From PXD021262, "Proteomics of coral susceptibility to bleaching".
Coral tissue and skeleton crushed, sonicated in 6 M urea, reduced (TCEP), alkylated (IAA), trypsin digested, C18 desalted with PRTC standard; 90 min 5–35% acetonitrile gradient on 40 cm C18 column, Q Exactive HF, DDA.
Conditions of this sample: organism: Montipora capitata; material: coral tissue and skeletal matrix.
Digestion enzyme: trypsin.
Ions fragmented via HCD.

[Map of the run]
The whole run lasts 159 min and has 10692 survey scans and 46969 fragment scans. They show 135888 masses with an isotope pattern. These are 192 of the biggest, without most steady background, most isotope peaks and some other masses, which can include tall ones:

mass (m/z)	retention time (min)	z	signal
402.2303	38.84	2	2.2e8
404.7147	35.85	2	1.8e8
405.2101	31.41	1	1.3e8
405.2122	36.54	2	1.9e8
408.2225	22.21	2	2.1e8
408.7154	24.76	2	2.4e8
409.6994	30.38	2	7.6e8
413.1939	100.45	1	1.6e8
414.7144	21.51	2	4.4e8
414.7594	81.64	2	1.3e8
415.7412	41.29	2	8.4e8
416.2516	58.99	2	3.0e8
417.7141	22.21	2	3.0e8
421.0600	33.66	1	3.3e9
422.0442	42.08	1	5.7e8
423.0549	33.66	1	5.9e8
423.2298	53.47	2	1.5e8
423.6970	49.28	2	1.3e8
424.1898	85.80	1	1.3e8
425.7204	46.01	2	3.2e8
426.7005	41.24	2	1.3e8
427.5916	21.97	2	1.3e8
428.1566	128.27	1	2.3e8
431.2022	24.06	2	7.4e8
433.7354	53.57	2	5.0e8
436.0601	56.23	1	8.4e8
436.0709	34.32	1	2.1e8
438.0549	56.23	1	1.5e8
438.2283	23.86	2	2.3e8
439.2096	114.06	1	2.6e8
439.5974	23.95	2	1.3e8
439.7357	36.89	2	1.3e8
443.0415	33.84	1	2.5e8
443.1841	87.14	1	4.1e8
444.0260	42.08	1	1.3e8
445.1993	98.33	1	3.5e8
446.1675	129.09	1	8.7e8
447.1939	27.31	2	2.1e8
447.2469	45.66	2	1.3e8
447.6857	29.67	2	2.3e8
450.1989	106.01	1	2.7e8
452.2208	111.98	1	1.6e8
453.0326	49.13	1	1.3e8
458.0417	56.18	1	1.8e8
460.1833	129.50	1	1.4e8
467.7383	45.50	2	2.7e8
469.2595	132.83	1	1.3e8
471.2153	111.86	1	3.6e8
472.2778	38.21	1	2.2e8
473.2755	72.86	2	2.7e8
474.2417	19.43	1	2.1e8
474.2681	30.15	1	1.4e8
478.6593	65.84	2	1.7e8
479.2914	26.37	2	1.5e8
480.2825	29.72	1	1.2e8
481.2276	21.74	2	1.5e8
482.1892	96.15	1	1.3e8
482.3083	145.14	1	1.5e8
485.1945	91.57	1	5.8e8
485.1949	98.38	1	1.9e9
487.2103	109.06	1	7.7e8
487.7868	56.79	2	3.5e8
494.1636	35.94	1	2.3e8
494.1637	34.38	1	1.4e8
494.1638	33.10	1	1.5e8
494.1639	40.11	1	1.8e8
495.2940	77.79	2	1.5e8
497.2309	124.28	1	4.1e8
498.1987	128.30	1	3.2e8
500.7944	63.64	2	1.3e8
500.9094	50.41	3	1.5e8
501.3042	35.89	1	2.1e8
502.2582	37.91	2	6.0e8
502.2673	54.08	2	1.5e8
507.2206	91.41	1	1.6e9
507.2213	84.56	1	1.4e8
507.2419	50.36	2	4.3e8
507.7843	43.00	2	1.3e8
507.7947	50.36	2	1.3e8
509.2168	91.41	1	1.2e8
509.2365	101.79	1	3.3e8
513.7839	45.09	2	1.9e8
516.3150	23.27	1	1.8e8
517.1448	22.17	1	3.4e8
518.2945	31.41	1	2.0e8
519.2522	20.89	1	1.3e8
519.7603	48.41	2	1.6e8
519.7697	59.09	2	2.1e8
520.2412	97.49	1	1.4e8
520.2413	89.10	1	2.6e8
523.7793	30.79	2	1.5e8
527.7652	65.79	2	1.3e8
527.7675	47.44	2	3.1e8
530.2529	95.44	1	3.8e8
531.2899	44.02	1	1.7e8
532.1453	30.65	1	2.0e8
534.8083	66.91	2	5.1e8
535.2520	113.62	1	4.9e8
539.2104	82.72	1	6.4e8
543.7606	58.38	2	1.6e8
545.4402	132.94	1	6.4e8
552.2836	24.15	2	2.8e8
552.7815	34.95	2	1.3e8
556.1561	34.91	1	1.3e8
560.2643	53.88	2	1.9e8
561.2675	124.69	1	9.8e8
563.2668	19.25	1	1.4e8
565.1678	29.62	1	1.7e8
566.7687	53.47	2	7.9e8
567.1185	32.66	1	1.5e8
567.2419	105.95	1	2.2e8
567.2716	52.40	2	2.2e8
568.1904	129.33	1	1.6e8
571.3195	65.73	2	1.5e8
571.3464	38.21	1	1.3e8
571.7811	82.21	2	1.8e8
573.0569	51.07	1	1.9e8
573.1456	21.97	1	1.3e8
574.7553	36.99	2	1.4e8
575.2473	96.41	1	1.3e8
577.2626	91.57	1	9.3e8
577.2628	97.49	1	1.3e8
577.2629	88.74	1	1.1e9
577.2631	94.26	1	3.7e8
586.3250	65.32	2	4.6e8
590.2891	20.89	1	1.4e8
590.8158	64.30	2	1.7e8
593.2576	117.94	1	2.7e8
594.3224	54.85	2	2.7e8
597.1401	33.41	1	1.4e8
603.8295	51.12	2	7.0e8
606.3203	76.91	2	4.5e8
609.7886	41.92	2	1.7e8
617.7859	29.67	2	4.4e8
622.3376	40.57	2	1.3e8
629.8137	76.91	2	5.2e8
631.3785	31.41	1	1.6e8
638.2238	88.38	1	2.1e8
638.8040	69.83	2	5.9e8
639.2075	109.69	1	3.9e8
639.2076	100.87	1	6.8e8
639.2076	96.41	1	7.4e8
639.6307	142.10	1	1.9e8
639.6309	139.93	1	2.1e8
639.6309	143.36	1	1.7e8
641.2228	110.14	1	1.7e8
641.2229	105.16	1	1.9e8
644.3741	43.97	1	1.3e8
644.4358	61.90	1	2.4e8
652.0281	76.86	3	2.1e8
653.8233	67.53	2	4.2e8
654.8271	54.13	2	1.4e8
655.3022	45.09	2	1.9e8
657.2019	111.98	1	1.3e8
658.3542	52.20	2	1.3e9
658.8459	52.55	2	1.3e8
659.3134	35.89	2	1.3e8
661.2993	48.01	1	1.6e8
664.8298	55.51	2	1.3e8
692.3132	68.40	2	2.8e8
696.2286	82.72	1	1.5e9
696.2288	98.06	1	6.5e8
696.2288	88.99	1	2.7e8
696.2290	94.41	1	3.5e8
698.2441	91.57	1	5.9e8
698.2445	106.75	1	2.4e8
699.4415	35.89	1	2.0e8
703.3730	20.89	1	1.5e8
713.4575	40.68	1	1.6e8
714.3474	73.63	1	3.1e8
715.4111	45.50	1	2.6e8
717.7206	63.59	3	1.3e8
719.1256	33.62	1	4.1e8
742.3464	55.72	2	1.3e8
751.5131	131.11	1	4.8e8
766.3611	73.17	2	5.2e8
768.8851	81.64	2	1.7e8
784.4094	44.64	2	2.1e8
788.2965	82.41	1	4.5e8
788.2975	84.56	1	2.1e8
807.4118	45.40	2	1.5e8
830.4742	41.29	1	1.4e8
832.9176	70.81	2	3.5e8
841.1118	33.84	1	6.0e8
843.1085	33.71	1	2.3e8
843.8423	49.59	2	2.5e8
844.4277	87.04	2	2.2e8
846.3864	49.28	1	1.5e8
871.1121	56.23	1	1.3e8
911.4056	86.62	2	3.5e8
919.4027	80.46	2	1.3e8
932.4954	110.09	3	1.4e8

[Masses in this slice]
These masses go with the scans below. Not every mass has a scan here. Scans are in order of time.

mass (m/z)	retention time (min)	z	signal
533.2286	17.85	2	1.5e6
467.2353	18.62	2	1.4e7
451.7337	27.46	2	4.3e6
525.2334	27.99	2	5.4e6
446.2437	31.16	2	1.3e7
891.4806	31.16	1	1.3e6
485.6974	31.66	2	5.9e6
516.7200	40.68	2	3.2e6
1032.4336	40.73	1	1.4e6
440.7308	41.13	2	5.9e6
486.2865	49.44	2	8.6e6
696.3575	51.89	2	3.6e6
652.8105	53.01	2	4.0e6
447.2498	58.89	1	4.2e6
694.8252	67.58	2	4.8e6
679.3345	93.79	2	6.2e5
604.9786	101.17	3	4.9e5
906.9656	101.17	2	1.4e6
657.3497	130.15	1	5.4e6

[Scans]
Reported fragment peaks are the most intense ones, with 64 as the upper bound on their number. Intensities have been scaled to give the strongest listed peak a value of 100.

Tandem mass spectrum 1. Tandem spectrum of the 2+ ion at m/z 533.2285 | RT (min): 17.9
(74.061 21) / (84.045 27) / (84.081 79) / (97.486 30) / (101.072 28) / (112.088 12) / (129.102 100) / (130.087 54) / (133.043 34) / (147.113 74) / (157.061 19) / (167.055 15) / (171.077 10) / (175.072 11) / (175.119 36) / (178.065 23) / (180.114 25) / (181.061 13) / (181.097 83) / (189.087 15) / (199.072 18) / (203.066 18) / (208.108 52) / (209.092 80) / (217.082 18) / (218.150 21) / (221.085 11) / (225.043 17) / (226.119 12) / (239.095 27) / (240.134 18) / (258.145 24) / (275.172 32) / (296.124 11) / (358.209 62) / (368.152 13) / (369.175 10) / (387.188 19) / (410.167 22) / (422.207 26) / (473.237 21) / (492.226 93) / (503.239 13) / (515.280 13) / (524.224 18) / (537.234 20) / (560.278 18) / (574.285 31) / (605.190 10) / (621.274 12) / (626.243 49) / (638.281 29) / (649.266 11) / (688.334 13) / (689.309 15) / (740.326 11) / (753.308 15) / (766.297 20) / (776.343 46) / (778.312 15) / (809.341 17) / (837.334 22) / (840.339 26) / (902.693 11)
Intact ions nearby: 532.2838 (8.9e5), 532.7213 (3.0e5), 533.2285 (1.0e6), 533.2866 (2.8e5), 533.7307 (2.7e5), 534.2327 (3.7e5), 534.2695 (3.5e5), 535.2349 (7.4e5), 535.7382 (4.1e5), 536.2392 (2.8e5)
Proposed peptides: {"QPSDTDM[+15.9949]GAK": "very strong, 99%"}
Fragment annotation: 147.113 y(1), 218.150 y(2), 275.172 y(3), 422.207 y(4), 537.234 y(5), 638.281 y(6), 753.308 y(7), 840.339 y(8), 226.119 b(2), 129.102 y(1)-H2O, 130.087 y(1)-NH3, 258.145 y(3)-NH3, 358.209 y(4)-CH4SO, 473.237 y(5)-CH4SO, 574.285 y(6)-CH4SO, 689.309 y(7)-CH4SO, 368.152 y(7)-H2O++, 776.343 y(8)-CH4SO, 208.108 b(2)-H2O, 209.092 b(2)-NH3, 296.124 b(3)-NH3, 410.167 b(4)-H2O, 626.243 b(6)-H2O, 101.072 a(1), 524.224 parent-H2O++, 74.061 T immonium, 84.045 Q-NH3 immonium, 84.081 K-NH3 immonium

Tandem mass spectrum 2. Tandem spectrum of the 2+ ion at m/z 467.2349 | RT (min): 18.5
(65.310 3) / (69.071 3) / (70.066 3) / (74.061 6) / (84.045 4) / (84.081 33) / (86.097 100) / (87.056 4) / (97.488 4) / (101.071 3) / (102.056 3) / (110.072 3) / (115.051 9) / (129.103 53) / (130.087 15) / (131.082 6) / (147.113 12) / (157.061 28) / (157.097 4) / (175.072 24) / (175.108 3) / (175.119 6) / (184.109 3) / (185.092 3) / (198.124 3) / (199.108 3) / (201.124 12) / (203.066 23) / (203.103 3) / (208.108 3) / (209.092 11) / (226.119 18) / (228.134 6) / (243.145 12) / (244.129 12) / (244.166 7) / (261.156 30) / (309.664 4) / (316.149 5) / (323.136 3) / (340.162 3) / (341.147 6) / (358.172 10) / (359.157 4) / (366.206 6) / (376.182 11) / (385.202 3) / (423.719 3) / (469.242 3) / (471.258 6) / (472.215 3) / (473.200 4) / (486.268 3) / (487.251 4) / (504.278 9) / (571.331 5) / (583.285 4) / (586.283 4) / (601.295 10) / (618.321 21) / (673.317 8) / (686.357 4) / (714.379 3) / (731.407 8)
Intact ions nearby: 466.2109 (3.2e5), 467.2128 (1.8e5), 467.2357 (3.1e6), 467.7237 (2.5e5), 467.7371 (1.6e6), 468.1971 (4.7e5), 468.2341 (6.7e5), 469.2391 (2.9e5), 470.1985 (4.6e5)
Proposed peptides: {"SDLNKDNK": "very strong, 99%"}
Fragment annotation: 147.113 y(1), 261.156 y(2), 376.182 y(3), 504.278 y(4), 618.321 y(5), 309.664 y(5)++, 731.407 y(6), 366.206 y(6)++, 423.719 y(7)++, 203.066 b(2), 316.149 b(3), 673.317 b(6), 129.103 y(1)-H2O, 130.087 y(1)-NH3, 243.145 y(2)-H2O, 244.129 y(2)-NH3, 358.172 y(3)-H2O, 359.157 y(3)-NH3, 486.268 y(4)-H2O, 487.251 y(4)-NH3, 601.295 y(5)-NH3, 714.379 y(6)-NH3, 175.072 a(2), 228.134 int(LN), 471.258 int(DLNK), 472.215 int(NKDN), 84.081 K-NH3 immonium, 86.097 L/I immonium, 87.056 N immonium

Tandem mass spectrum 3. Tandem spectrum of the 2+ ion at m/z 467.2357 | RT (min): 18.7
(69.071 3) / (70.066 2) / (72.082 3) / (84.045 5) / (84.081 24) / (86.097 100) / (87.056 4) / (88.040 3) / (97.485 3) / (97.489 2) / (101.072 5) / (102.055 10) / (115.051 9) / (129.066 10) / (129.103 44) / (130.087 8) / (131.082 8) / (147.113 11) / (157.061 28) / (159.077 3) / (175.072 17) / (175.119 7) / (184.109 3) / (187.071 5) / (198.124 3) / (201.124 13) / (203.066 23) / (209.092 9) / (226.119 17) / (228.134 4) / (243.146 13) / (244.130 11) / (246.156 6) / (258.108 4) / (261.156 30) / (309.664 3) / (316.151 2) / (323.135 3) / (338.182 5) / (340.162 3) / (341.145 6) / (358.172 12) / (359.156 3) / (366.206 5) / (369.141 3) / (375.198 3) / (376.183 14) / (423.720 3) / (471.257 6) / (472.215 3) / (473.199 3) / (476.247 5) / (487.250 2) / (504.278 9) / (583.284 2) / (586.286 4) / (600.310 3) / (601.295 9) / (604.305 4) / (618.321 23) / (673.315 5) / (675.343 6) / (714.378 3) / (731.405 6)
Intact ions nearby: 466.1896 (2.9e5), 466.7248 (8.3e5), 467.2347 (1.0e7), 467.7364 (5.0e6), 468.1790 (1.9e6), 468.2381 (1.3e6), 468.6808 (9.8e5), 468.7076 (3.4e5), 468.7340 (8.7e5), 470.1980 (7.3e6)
Same precursor as scan 2 and at about the same time. Recurring here: that scan's y(2), y(3), y(4), y(5), y(5)++, y(6), y(6)++ and y(7)++.
Proposed peptides: {"SDLNKDNK": "very strong, 99%"}
Fragment annotation: 147.113 y(1), 261.156 y(2), 376.183 y(3), 504.278 y(4), 618.321 y(5), 309.664 y(5)++, 731.405 y(6), 366.206 y(6)++, 423.720 y(7)++, 203.066 b(2), 316.151 b(3), 673.315 b(6), 129.103 y(1)-H2O, 130.087 y(1)-NH3, 243.146 y(2)-H2O, 244.130 y(2)-NH3, 358.172 y(3)-H2O, 359.156 y(3)-NH3, 487.250 y(4)-NH3, 600.310 y(5)-H2O, 601.295 y(5)-NH3, 714.378 y(6)-NH3, 175.072 a(2), 228.134 int(LN), 471.257 int(DLNK), 472.215 int(NKDN), 84.081 K-NH3 immonium, 86.097 L/I immonium, 87.056 N immonium, 88.040 D immonium

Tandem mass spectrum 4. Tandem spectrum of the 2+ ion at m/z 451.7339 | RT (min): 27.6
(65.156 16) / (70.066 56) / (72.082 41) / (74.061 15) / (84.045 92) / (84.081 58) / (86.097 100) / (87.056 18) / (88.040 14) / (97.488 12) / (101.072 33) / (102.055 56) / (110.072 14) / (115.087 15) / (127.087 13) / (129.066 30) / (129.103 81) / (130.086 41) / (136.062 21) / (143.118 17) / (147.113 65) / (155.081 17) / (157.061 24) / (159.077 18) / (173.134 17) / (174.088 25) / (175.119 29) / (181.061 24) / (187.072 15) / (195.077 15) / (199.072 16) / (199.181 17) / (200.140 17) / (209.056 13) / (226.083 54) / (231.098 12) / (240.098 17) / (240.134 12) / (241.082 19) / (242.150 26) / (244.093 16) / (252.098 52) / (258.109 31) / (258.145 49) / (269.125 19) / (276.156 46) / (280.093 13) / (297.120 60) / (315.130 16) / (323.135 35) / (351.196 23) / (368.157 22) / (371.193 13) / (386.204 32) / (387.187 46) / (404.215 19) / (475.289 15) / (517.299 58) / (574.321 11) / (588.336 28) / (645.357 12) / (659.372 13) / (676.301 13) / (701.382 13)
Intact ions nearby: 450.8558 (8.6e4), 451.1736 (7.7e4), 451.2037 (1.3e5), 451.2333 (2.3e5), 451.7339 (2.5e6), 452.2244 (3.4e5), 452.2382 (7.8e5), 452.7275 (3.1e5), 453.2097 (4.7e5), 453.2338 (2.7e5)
Proposed peptides: {"EQQLQEK": "strong, 90%"}
Fragment annotation: 147.113 y(1), 276.156 y(2), 404.215 y(3), 517.299 y(4), 645.357 y(5), 258.109 b(2), 129.103 y(1)-H2O, 130.086 y(1)-NH3, 258.145 y(2)-H2O, 386.204 y(3)-H2O, 387.187 y(3)-NH3, 240.098 b(2)-H2O, 241.082 b(2)-NH3, 368.157 b(3)-H2O, 102.055 a(1), 371.193 int(LQE), 84.045 E-H2O immonium, 84.081 K-NH3 immonium, 86.097 L/I immonium, 101.072 Q immonium

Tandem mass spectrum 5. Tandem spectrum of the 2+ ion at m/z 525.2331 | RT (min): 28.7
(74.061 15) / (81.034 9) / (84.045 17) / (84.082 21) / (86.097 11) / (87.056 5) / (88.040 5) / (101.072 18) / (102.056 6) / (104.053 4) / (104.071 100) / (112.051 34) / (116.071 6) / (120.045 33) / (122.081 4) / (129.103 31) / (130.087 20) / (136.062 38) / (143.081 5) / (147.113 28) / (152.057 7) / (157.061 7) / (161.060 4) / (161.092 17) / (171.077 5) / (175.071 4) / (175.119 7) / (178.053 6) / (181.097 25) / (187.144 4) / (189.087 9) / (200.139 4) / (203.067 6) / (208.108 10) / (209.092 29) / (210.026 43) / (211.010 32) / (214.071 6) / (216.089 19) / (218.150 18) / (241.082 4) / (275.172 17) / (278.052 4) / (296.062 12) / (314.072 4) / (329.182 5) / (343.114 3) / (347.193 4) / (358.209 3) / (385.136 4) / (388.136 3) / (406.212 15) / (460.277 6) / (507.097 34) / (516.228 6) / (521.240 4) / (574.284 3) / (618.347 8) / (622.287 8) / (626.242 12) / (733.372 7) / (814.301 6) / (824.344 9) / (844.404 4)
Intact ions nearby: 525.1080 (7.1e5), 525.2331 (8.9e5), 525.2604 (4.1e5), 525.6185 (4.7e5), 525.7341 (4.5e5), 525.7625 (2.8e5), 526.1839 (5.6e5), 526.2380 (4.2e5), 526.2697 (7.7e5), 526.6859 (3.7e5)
Relative to scan 1, this peptide measures about 15.99 Da lighter. The peaks in common include that scan's y(1), y(2) and y(3). Moved by the same mass: scan 1's y(4) to 406.212, y(5) to 521.240, y(6) to 622.287, y(8) to 824.344.
Proposed peptides: {"QPSDTDMGAK": "very strong, 99%"}
Fragment annotation: 147.113 y(1), 218.150 y(2), 275.172 y(3), 406.212 y(4), 521.240 y(5), 622.287 y(6), 824.344 y(8), 129.103 y(1)-H2O, 130.087 y(1)-NH3, 200.139 y(2)-H2O, 208.108 b(2)-H2O, 209.092 b(2)-NH3, 626.242 b(6)-H2O, 814.301 b(8)-H2O, 101.072 a(1), 516.228 parent-H2O++, 74.061 T immonium, 84.045 Q-NH3 immonium, 84.082 K-NH3 immonium, 88.040 D immonium, 104.053 M immonium

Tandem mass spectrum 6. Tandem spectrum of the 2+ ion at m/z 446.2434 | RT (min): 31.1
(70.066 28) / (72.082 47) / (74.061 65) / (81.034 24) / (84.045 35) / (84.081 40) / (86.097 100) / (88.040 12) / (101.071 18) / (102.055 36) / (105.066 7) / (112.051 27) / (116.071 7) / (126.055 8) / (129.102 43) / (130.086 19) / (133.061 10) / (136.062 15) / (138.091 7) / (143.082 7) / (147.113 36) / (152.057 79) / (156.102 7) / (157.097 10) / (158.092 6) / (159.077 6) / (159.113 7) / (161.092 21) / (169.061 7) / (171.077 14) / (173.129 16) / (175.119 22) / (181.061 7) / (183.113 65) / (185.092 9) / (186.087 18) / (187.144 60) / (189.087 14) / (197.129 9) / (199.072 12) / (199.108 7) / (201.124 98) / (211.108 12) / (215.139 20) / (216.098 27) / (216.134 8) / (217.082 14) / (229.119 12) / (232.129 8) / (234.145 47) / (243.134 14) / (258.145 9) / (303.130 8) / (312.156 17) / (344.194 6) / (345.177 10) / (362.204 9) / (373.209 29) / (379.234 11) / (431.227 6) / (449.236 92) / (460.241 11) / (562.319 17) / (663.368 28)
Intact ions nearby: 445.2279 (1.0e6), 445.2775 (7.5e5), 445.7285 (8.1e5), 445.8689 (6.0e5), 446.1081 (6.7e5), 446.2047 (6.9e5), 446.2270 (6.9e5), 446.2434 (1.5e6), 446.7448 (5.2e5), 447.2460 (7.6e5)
Proposed peptides: {"EVTISQSK": "very strong, 99%"}
Fragment annotation: 147.113 y(1), 234.145 y(2), 362.204 y(3), 449.236 y(4), 562.319 y(5), 663.368 y(6), 229.119 b(2), 129.102 y(1)-H2O, 130.086 y(1)-NH3, 216.134 y(2)-H2O, 344.194 y(3)-H2O, 345.177 y(3)-NH3, 431.227 y(4)-H2O, 373.209 y(7)-NH3++, 211.108 b(2)-H2O, 312.156 b(3)-H2O, 102.055 a(1), 201.124 a(2), 187.144 int(TI-CO), 197.129 int(TI-H2O), 215.139 int(TI), 216.098 int(SQ), 303.130 int(SQS), 72.082 V immonium, 74.061 T immonium, 84.045 E-H2O immonium, 84.081 K-NH3 immonium, 86.097 L/I immonium, 101.071 Q immonium

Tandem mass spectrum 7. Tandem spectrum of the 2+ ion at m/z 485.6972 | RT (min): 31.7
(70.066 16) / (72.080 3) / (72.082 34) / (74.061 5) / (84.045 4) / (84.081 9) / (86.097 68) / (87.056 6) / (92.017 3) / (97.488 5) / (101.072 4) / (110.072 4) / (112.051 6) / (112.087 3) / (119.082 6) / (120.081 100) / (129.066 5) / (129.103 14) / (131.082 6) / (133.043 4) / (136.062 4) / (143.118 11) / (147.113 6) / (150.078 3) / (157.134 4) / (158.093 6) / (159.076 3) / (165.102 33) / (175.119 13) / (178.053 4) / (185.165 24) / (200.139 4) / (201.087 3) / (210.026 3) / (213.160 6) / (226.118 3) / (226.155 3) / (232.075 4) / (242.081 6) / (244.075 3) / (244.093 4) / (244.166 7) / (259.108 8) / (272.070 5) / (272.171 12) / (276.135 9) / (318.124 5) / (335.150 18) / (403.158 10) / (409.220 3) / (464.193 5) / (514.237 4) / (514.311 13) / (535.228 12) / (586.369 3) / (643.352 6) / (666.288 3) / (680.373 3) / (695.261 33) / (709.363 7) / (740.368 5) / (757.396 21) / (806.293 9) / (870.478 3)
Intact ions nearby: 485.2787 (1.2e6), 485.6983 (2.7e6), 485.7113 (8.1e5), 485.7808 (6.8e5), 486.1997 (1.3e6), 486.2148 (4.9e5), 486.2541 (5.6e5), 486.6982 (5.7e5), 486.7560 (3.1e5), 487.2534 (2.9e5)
Proposed peptides: {"FQC[+57.0215]AEC[+57.0215]R": "very strong, 99%"}
Fragment annotation: 175.119 y(1), 335.150 y(2), 464.193 y(3), 535.228 y(4), 695.261 y(5), 276.135 b(2), 158.093 y(1)-NH3, 318.124 y(2)-NH3, 806.293 y(6)-NH3, 403.158 y(6)-H2O++, 259.108 b(2)-NH3, 84.045 E-H2O immonium, 101.072 Q immonium, 112.087 R-NH3 immonium, 120.081 F immonium, 133.043 C(cam) immonium

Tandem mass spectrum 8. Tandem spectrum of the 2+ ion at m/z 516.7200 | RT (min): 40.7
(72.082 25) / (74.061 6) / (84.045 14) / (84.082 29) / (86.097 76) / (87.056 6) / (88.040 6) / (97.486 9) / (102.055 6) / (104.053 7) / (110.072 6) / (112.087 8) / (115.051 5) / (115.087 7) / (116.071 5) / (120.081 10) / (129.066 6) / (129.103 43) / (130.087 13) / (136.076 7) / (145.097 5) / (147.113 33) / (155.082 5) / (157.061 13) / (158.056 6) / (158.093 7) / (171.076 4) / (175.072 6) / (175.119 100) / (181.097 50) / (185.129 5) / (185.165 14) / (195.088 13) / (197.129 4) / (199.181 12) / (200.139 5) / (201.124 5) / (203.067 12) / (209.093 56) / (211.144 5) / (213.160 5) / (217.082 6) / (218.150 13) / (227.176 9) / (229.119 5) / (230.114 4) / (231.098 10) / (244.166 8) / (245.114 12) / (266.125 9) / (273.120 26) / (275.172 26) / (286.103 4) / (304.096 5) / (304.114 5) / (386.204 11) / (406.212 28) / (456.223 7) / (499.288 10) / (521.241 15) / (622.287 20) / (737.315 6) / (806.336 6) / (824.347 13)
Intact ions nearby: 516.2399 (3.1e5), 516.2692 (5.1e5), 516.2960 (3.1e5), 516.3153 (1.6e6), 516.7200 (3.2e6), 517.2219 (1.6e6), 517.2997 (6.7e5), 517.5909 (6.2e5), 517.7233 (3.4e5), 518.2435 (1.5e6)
Against scan 5, the neutral mass is about 17.03 Da lighter. Shared peaks include that scan's y(1), y(2), y(3), y(4), y(5), y(6) and y(8).
Proposed peptides: {"[-17.0265]-QPSDTDMGAK": "very strong, 99%"}
Fragment annotation: 147.113 y(1), 218.150 y(2), 275.172 y(3), 406.212 y(4), 521.241 y(5), 622.287 y(6), 737.315 y(7), 824.347 y(8), 209.093 b(2), 129.103 y(1)-H2O, 130.087 y(1)-NH3, 200.139 y(2)-H2O, 201.124 y(2)-NH3, 806.336 y(8)-H2O, 84.045 a(1), 181.097 a(2), 286.103 int(SDT-H2O), 304.096 int(DMG), 304.114 int(SDT), 74.061 T immonium, 84.082 K-NH3 immonium, 88.040 D immonium, 104.053 M immonium

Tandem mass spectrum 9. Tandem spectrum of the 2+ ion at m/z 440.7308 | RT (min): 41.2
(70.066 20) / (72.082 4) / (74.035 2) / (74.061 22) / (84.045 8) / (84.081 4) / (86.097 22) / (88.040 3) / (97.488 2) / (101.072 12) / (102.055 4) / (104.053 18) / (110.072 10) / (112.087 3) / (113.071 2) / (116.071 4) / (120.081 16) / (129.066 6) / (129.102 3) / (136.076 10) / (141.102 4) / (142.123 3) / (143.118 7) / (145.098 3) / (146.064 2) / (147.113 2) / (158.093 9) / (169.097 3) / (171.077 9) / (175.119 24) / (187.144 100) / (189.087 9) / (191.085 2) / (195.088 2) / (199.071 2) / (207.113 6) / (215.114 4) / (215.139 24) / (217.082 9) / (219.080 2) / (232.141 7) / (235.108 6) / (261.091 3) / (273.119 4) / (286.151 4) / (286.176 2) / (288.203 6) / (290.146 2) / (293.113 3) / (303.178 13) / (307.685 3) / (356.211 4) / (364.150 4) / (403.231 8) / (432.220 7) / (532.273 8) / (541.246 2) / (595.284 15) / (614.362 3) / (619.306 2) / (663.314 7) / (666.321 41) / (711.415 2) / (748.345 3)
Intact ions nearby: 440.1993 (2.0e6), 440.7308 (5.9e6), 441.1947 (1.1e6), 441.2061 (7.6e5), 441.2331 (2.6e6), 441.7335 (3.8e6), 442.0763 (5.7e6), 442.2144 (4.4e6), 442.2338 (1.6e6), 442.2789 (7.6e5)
Proposed peptides: {"TLAYEAGR": "very strong, 99%"}
Fragment annotation: 175.119 y(1), 232.141 y(2), 303.178 y(3), 432.220 y(4), 595.284 y(5), 666.321 y(6), 215.139 b(2), 286.176 b(3), 158.093 y(1)-NH3, 215.114 y(2)-NH3, 286.151 y(3)-NH3, 74.061 a(1), 187.144 a(2), 101.072 int(AG-CO), 129.066 int(AG), 207.113 int(AY-CO), 235.108 int(AY), 293.113 int(YE), 364.150 int(AYE), 84.045 E-H2O immonium, 86.097 L/I immonium, 102.055 E immonium, 112.087 R-NH3 immonium, 136.076 Y immonium

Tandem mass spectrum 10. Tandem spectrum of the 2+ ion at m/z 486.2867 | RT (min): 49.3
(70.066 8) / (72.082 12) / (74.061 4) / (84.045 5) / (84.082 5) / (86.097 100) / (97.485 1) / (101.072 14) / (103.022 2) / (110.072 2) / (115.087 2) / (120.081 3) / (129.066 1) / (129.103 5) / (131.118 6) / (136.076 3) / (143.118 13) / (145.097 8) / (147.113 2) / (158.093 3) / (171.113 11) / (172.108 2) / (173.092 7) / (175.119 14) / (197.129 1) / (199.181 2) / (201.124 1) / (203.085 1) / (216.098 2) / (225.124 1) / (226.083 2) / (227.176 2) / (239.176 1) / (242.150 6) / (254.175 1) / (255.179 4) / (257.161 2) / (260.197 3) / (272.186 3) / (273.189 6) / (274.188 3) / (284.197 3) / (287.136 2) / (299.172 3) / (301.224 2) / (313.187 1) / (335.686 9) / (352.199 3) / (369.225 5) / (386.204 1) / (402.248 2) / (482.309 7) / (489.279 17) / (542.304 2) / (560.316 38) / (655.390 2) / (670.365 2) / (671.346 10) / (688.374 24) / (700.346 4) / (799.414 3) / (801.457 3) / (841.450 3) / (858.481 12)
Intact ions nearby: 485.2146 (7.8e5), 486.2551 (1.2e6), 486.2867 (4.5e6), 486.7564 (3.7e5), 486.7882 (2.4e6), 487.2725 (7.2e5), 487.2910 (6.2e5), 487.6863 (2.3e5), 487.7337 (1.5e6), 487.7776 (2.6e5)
Proposed peptides: {"LGLQASQVR": "very strong, 99%"}
Fragment annotation: 175.119 y(1), 274.188 y(2), 402.248 y(3), 489.279 y(4), 560.316 y(5), 688.374 y(6), 801.457 y(7), 858.481 y(8), 171.113 b(2), 284.197 b(3), 158.093 y(1)-NH3, 257.161 y(2)-NH3, 542.304 y(5)-H2O, 670.365 y(6)-H2O, 671.346 y(6)-NH3, 335.686 y(6)-H2O++, 841.450 y(8)-NH3, 143.118 a(2), 216.098 int(SQ), 242.150 int(LQ), 287.136 int(QAS), 299.172 int(GLQ), 313.187 int(LQA), 386.204 int(ASQV), 72.082 V immonium, 84.045 Q-NH3 immonium, 86.097 L/I immonium, 101.072 Q immonium

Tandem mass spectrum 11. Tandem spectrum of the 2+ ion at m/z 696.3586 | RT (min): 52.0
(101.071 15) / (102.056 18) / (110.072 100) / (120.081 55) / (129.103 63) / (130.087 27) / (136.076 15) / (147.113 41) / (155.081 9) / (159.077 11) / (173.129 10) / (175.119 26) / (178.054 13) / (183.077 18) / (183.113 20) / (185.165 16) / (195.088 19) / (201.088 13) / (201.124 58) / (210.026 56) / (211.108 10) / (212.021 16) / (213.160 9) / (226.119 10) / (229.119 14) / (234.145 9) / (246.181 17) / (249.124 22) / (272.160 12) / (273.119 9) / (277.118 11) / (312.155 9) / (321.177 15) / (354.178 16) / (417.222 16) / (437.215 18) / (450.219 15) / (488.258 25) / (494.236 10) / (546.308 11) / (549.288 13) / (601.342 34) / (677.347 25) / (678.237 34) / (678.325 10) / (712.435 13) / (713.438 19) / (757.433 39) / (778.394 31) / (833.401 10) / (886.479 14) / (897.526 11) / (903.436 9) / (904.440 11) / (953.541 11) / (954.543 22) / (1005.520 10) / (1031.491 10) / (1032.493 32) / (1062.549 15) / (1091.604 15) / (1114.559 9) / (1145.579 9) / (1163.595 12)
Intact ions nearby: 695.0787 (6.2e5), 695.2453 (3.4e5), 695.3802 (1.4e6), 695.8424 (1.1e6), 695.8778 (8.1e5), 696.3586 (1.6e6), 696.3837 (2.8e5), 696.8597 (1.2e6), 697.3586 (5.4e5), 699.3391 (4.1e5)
Proposed peptides: {"EVTGGGLTGAVESSK": "very strong, 99%"}
Fragment annotation: 147.113 y(1), 234.145 y(2), 321.177 y(3), 450.219 y(4), 549.288 y(5), 677.347 y(7), 778.394 y(8), 1005.520 y(11), 1062.549 y(12), 1163.595 y(13), 229.119 b(2), 129.103 y(1)-H2O, 130.087 y(1)-NH3, 1145.579 y(13)-H2O, 211.108 b(2)-H2O, 312.155 b(3)-H2O, 102.056 a(1), 201.124 a(2), 272.160 int(GLT), 273.119 int(TGGG)

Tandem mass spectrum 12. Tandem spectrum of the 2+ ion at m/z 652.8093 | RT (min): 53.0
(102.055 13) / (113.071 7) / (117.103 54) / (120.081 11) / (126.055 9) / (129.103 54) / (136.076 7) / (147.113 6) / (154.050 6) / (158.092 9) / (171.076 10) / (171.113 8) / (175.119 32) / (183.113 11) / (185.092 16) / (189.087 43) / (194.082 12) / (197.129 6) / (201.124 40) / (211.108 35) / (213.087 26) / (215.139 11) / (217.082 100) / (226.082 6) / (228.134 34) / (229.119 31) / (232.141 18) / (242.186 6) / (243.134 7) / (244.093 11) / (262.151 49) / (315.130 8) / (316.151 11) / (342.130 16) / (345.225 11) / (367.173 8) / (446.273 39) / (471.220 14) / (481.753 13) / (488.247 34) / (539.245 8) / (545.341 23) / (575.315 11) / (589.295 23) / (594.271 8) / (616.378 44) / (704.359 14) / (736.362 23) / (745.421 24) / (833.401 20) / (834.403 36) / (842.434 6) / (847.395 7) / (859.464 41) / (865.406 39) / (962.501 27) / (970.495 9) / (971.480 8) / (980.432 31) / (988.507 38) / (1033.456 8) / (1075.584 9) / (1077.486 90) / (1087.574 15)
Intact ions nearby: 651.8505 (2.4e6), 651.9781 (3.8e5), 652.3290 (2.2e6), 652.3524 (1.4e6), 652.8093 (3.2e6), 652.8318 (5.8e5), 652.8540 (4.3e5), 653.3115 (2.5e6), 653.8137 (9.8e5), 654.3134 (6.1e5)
Proposed peptides: {"VQPDEFTPESR": "very strong, 99%"}
Fragment annotation: 175.119 y(1), 262.151 y(2), 488.247 y(4), 589.295 y(5), 736.362 y(6), 865.406 y(7), 980.432 y(8), 1077.486 y(9), 539.245 y(9)++, 228.134 b(2), 158.092 y(1)-NH3, 471.220 y(4)-NH3, 847.395 y(7)-H2O, 594.271 y(10)-H2O++, 211.108 b(2)-NH3, 342.130 int(PDE), 102.055 E immonium, 120.081 F immonium

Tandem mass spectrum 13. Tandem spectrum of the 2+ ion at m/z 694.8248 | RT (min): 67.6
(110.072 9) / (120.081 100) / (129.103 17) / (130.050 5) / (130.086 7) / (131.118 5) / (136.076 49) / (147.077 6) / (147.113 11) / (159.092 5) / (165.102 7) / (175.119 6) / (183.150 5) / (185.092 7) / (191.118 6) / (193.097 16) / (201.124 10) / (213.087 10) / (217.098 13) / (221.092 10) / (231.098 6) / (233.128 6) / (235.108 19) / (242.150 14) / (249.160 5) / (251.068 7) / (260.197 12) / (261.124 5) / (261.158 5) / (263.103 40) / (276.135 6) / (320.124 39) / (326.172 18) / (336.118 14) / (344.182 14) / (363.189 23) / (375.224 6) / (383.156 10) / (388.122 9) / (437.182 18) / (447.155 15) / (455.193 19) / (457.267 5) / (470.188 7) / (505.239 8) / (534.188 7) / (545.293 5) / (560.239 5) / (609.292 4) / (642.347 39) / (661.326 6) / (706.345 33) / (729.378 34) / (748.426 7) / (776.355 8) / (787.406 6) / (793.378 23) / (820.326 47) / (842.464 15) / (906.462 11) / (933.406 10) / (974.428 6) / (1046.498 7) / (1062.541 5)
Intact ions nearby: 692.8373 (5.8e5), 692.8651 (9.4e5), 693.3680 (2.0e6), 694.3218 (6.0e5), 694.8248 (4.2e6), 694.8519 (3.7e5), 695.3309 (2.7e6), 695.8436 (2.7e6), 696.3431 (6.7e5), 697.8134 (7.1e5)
Proposed peptides: {"FDGYLSPSM[+15.9949]N[+0.9840]LK": "very strong, 98%"}
Fragment annotation: 147.113 y(1), 260.197 y(2), 375.224 y(3), 609.292 y(5), 706.345 y(6), 793.378 y(7), 906.462 y(8), 263.103 b(2), 320.124 b(3), 129.103 y(1)-H2O, 130.086 y(1)-NH3, 505.239 y(4)-NH3, 545.293 y(5)-CH4SO, 642.347 y(6)-CH4SO, 729.378 y(7)-CH4SO, 776.355 y(7)-NH3, 842.464 y(8)-CH4SO, 1062.541 y(10)-CH4SO, 235.108 a(2), 185.092 int(SP), 193.097 int(GY-CO), 201.124 int(LS), 221.092 int(GY), 336.118 int(DGY), 447.155 int(PSM[+15.9949]N[+0.9840]), 560.239 int(PSM[+15.9949]N[+0.9840]L), 120.081 F immonium, 136.076 Y immonium

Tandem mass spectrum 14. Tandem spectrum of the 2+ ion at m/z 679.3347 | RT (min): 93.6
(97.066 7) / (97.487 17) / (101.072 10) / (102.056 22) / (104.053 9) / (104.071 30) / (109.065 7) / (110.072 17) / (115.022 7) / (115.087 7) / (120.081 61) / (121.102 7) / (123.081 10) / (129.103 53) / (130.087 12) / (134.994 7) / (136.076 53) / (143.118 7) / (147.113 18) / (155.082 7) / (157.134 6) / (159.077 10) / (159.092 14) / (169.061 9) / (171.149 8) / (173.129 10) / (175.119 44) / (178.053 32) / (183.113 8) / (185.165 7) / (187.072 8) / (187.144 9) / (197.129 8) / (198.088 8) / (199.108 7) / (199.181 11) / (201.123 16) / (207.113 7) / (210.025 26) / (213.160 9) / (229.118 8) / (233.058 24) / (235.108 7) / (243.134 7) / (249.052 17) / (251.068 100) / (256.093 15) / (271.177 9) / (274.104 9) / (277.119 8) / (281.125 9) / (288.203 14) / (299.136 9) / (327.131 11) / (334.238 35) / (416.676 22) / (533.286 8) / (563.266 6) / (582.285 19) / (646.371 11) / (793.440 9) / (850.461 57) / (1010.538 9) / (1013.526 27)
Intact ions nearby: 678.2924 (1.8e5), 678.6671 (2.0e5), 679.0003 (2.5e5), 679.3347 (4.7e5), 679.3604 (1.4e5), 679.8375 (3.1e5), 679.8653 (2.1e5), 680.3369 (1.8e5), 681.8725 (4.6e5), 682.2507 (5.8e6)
Proposed peptides: {"EGSAYGFINMIR": "very strong, 99%"}
Fragment annotation: 175.119 y(1), 288.203 y(2), 533.286 y(4), 646.371 y(5), 793.440 y(6), 850.461 y(7), 1013.526 y(8), 187.072 b(2), 274.104 b(3), 271.177 y(2)-NH3, 169.061 b(2)-H2O, 256.093 b(3)-H2O, 327.131 b(4)-H2O, 102.056 a(1), 159.077 a(2), 104.053 M immonium, 120.081 F immonium, 136.076 Y immonium

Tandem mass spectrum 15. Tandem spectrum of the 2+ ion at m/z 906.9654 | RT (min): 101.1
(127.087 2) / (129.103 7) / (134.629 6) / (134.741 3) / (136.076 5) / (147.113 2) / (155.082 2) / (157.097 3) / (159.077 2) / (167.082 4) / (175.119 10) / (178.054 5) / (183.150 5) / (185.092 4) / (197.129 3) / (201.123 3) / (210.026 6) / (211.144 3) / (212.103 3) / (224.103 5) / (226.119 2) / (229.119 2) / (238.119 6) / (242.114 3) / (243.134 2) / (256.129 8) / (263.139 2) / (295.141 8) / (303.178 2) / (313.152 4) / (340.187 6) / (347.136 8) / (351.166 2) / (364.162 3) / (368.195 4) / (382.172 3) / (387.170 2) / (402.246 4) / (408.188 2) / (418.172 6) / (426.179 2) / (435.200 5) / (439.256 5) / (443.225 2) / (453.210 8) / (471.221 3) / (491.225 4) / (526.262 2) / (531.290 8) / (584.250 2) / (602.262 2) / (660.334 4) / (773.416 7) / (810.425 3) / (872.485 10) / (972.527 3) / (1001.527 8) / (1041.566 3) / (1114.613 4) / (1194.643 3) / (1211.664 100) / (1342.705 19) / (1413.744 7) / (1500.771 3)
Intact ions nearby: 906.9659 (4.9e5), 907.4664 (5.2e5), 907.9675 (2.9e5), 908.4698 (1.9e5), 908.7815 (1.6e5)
Proposed peptides: {"SAGPSAMPLEVLEEVQR": "very strong, 98%"}
Fragment annotation: 175.119 y(1), 303.178 y(2), 402.246 y(3), 531.290 y(4), 660.334 y(5), 773.416 y(6), 872.485 y(7), 1001.527 y(8), 1114.613 y(9), 1211.664 y(10), 1342.705 y(11), 1413.744 y(12), 1500.771 y(13), 159.077 b(2), 313.152 b(4), 471.221 b(6), 602.262 b(7), 1194.643 y(10)-NH3, 295.141 b(4)-H2O, 382.172 b(5)-H2O, 453.210 b(6)-H2O, 584.250 b(7)-H2O, 443.225 a(6), 127.087 int(GP-CO), 155.082 int(GP), 157.097 int(PS-CO), 167.082 int(PS-H2O), 183.150 int(PL-CO), 185.092 int(PS), 201.123 int(EV-CO), 211.144 int(PL), 224.103 int(GPS-H2O), 226.119 int(AGP), 229.119 int(EV), 238.119 int(PSA-H2O), 242.114 int(GPS), 243.134 int(LE), 256.129 int(PSA), 340.187 int(PLE), 387.170 int(PSAM), 439.256 int(PLEV)

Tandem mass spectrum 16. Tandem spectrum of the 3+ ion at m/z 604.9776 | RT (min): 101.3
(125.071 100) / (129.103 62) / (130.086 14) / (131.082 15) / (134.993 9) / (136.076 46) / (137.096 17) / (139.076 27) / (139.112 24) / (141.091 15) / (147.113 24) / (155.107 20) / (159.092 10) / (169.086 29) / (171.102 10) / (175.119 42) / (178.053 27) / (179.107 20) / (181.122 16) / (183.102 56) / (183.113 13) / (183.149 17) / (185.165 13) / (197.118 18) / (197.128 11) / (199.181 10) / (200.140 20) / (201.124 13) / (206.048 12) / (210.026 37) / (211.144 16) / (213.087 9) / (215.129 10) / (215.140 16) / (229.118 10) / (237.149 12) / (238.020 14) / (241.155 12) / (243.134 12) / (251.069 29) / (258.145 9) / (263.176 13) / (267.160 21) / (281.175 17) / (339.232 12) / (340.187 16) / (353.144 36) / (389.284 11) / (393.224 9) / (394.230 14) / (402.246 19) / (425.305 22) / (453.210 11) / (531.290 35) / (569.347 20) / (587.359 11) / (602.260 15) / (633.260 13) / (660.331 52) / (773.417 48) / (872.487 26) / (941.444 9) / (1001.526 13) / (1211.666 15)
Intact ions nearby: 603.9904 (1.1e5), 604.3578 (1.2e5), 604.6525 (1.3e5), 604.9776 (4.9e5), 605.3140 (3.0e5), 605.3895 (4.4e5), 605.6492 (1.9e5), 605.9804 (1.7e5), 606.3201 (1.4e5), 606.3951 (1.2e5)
The same neutral mass as scan 15, at another charge and at about the same time. Recurring here: scan 15's y(1), y(3), y(4), y(5), y(6), y(7), y(8) and y(10).
Proposed peptides: {"SAGPSAMPLEVLEEVQR": "very strong, 99%"}
Fragment annotation: 175.119 y(1), 402.246 y(3), 531.290 y(4), 660.331 y(5), 773.417 y(6), 872.487 y(7), 1001.526 y(8), 1211.666 y(10), 602.260 b(7), 941.444 b(10), 453.210 b(6)-H2O, 131.082 a(2), 340.187 int(PLE)

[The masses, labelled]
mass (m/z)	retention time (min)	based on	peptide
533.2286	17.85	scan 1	QPSDTDM[+15.9949]GAK
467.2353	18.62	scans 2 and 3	SDLNKDNK
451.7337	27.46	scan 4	EQQLQEK
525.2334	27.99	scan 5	QPSDTDMGAK
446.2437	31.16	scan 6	EVTISQSK
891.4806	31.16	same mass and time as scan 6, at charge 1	EVTISQSK
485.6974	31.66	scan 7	FQC[+57.0215]AEC[+57.0215]R
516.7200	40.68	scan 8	[-17.0265]-QPSDTDMGAK
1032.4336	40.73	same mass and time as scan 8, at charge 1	[-17.0265]-QPSDTDMGAK
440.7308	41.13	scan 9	TLAYEAGR
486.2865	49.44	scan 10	LGLQASQVR
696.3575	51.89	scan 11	EVTGGGLTGAVESSK
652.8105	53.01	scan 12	VQPDEFTPESR
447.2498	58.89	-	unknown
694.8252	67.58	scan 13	FDGYLSPSM[+15.9949]N[+0.9840]LK
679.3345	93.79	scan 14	EGSAYGFINMIR
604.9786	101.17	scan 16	SAGPSAMPLEVLEEVQR
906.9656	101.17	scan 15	SAGPSAMPLEVLEEVQR
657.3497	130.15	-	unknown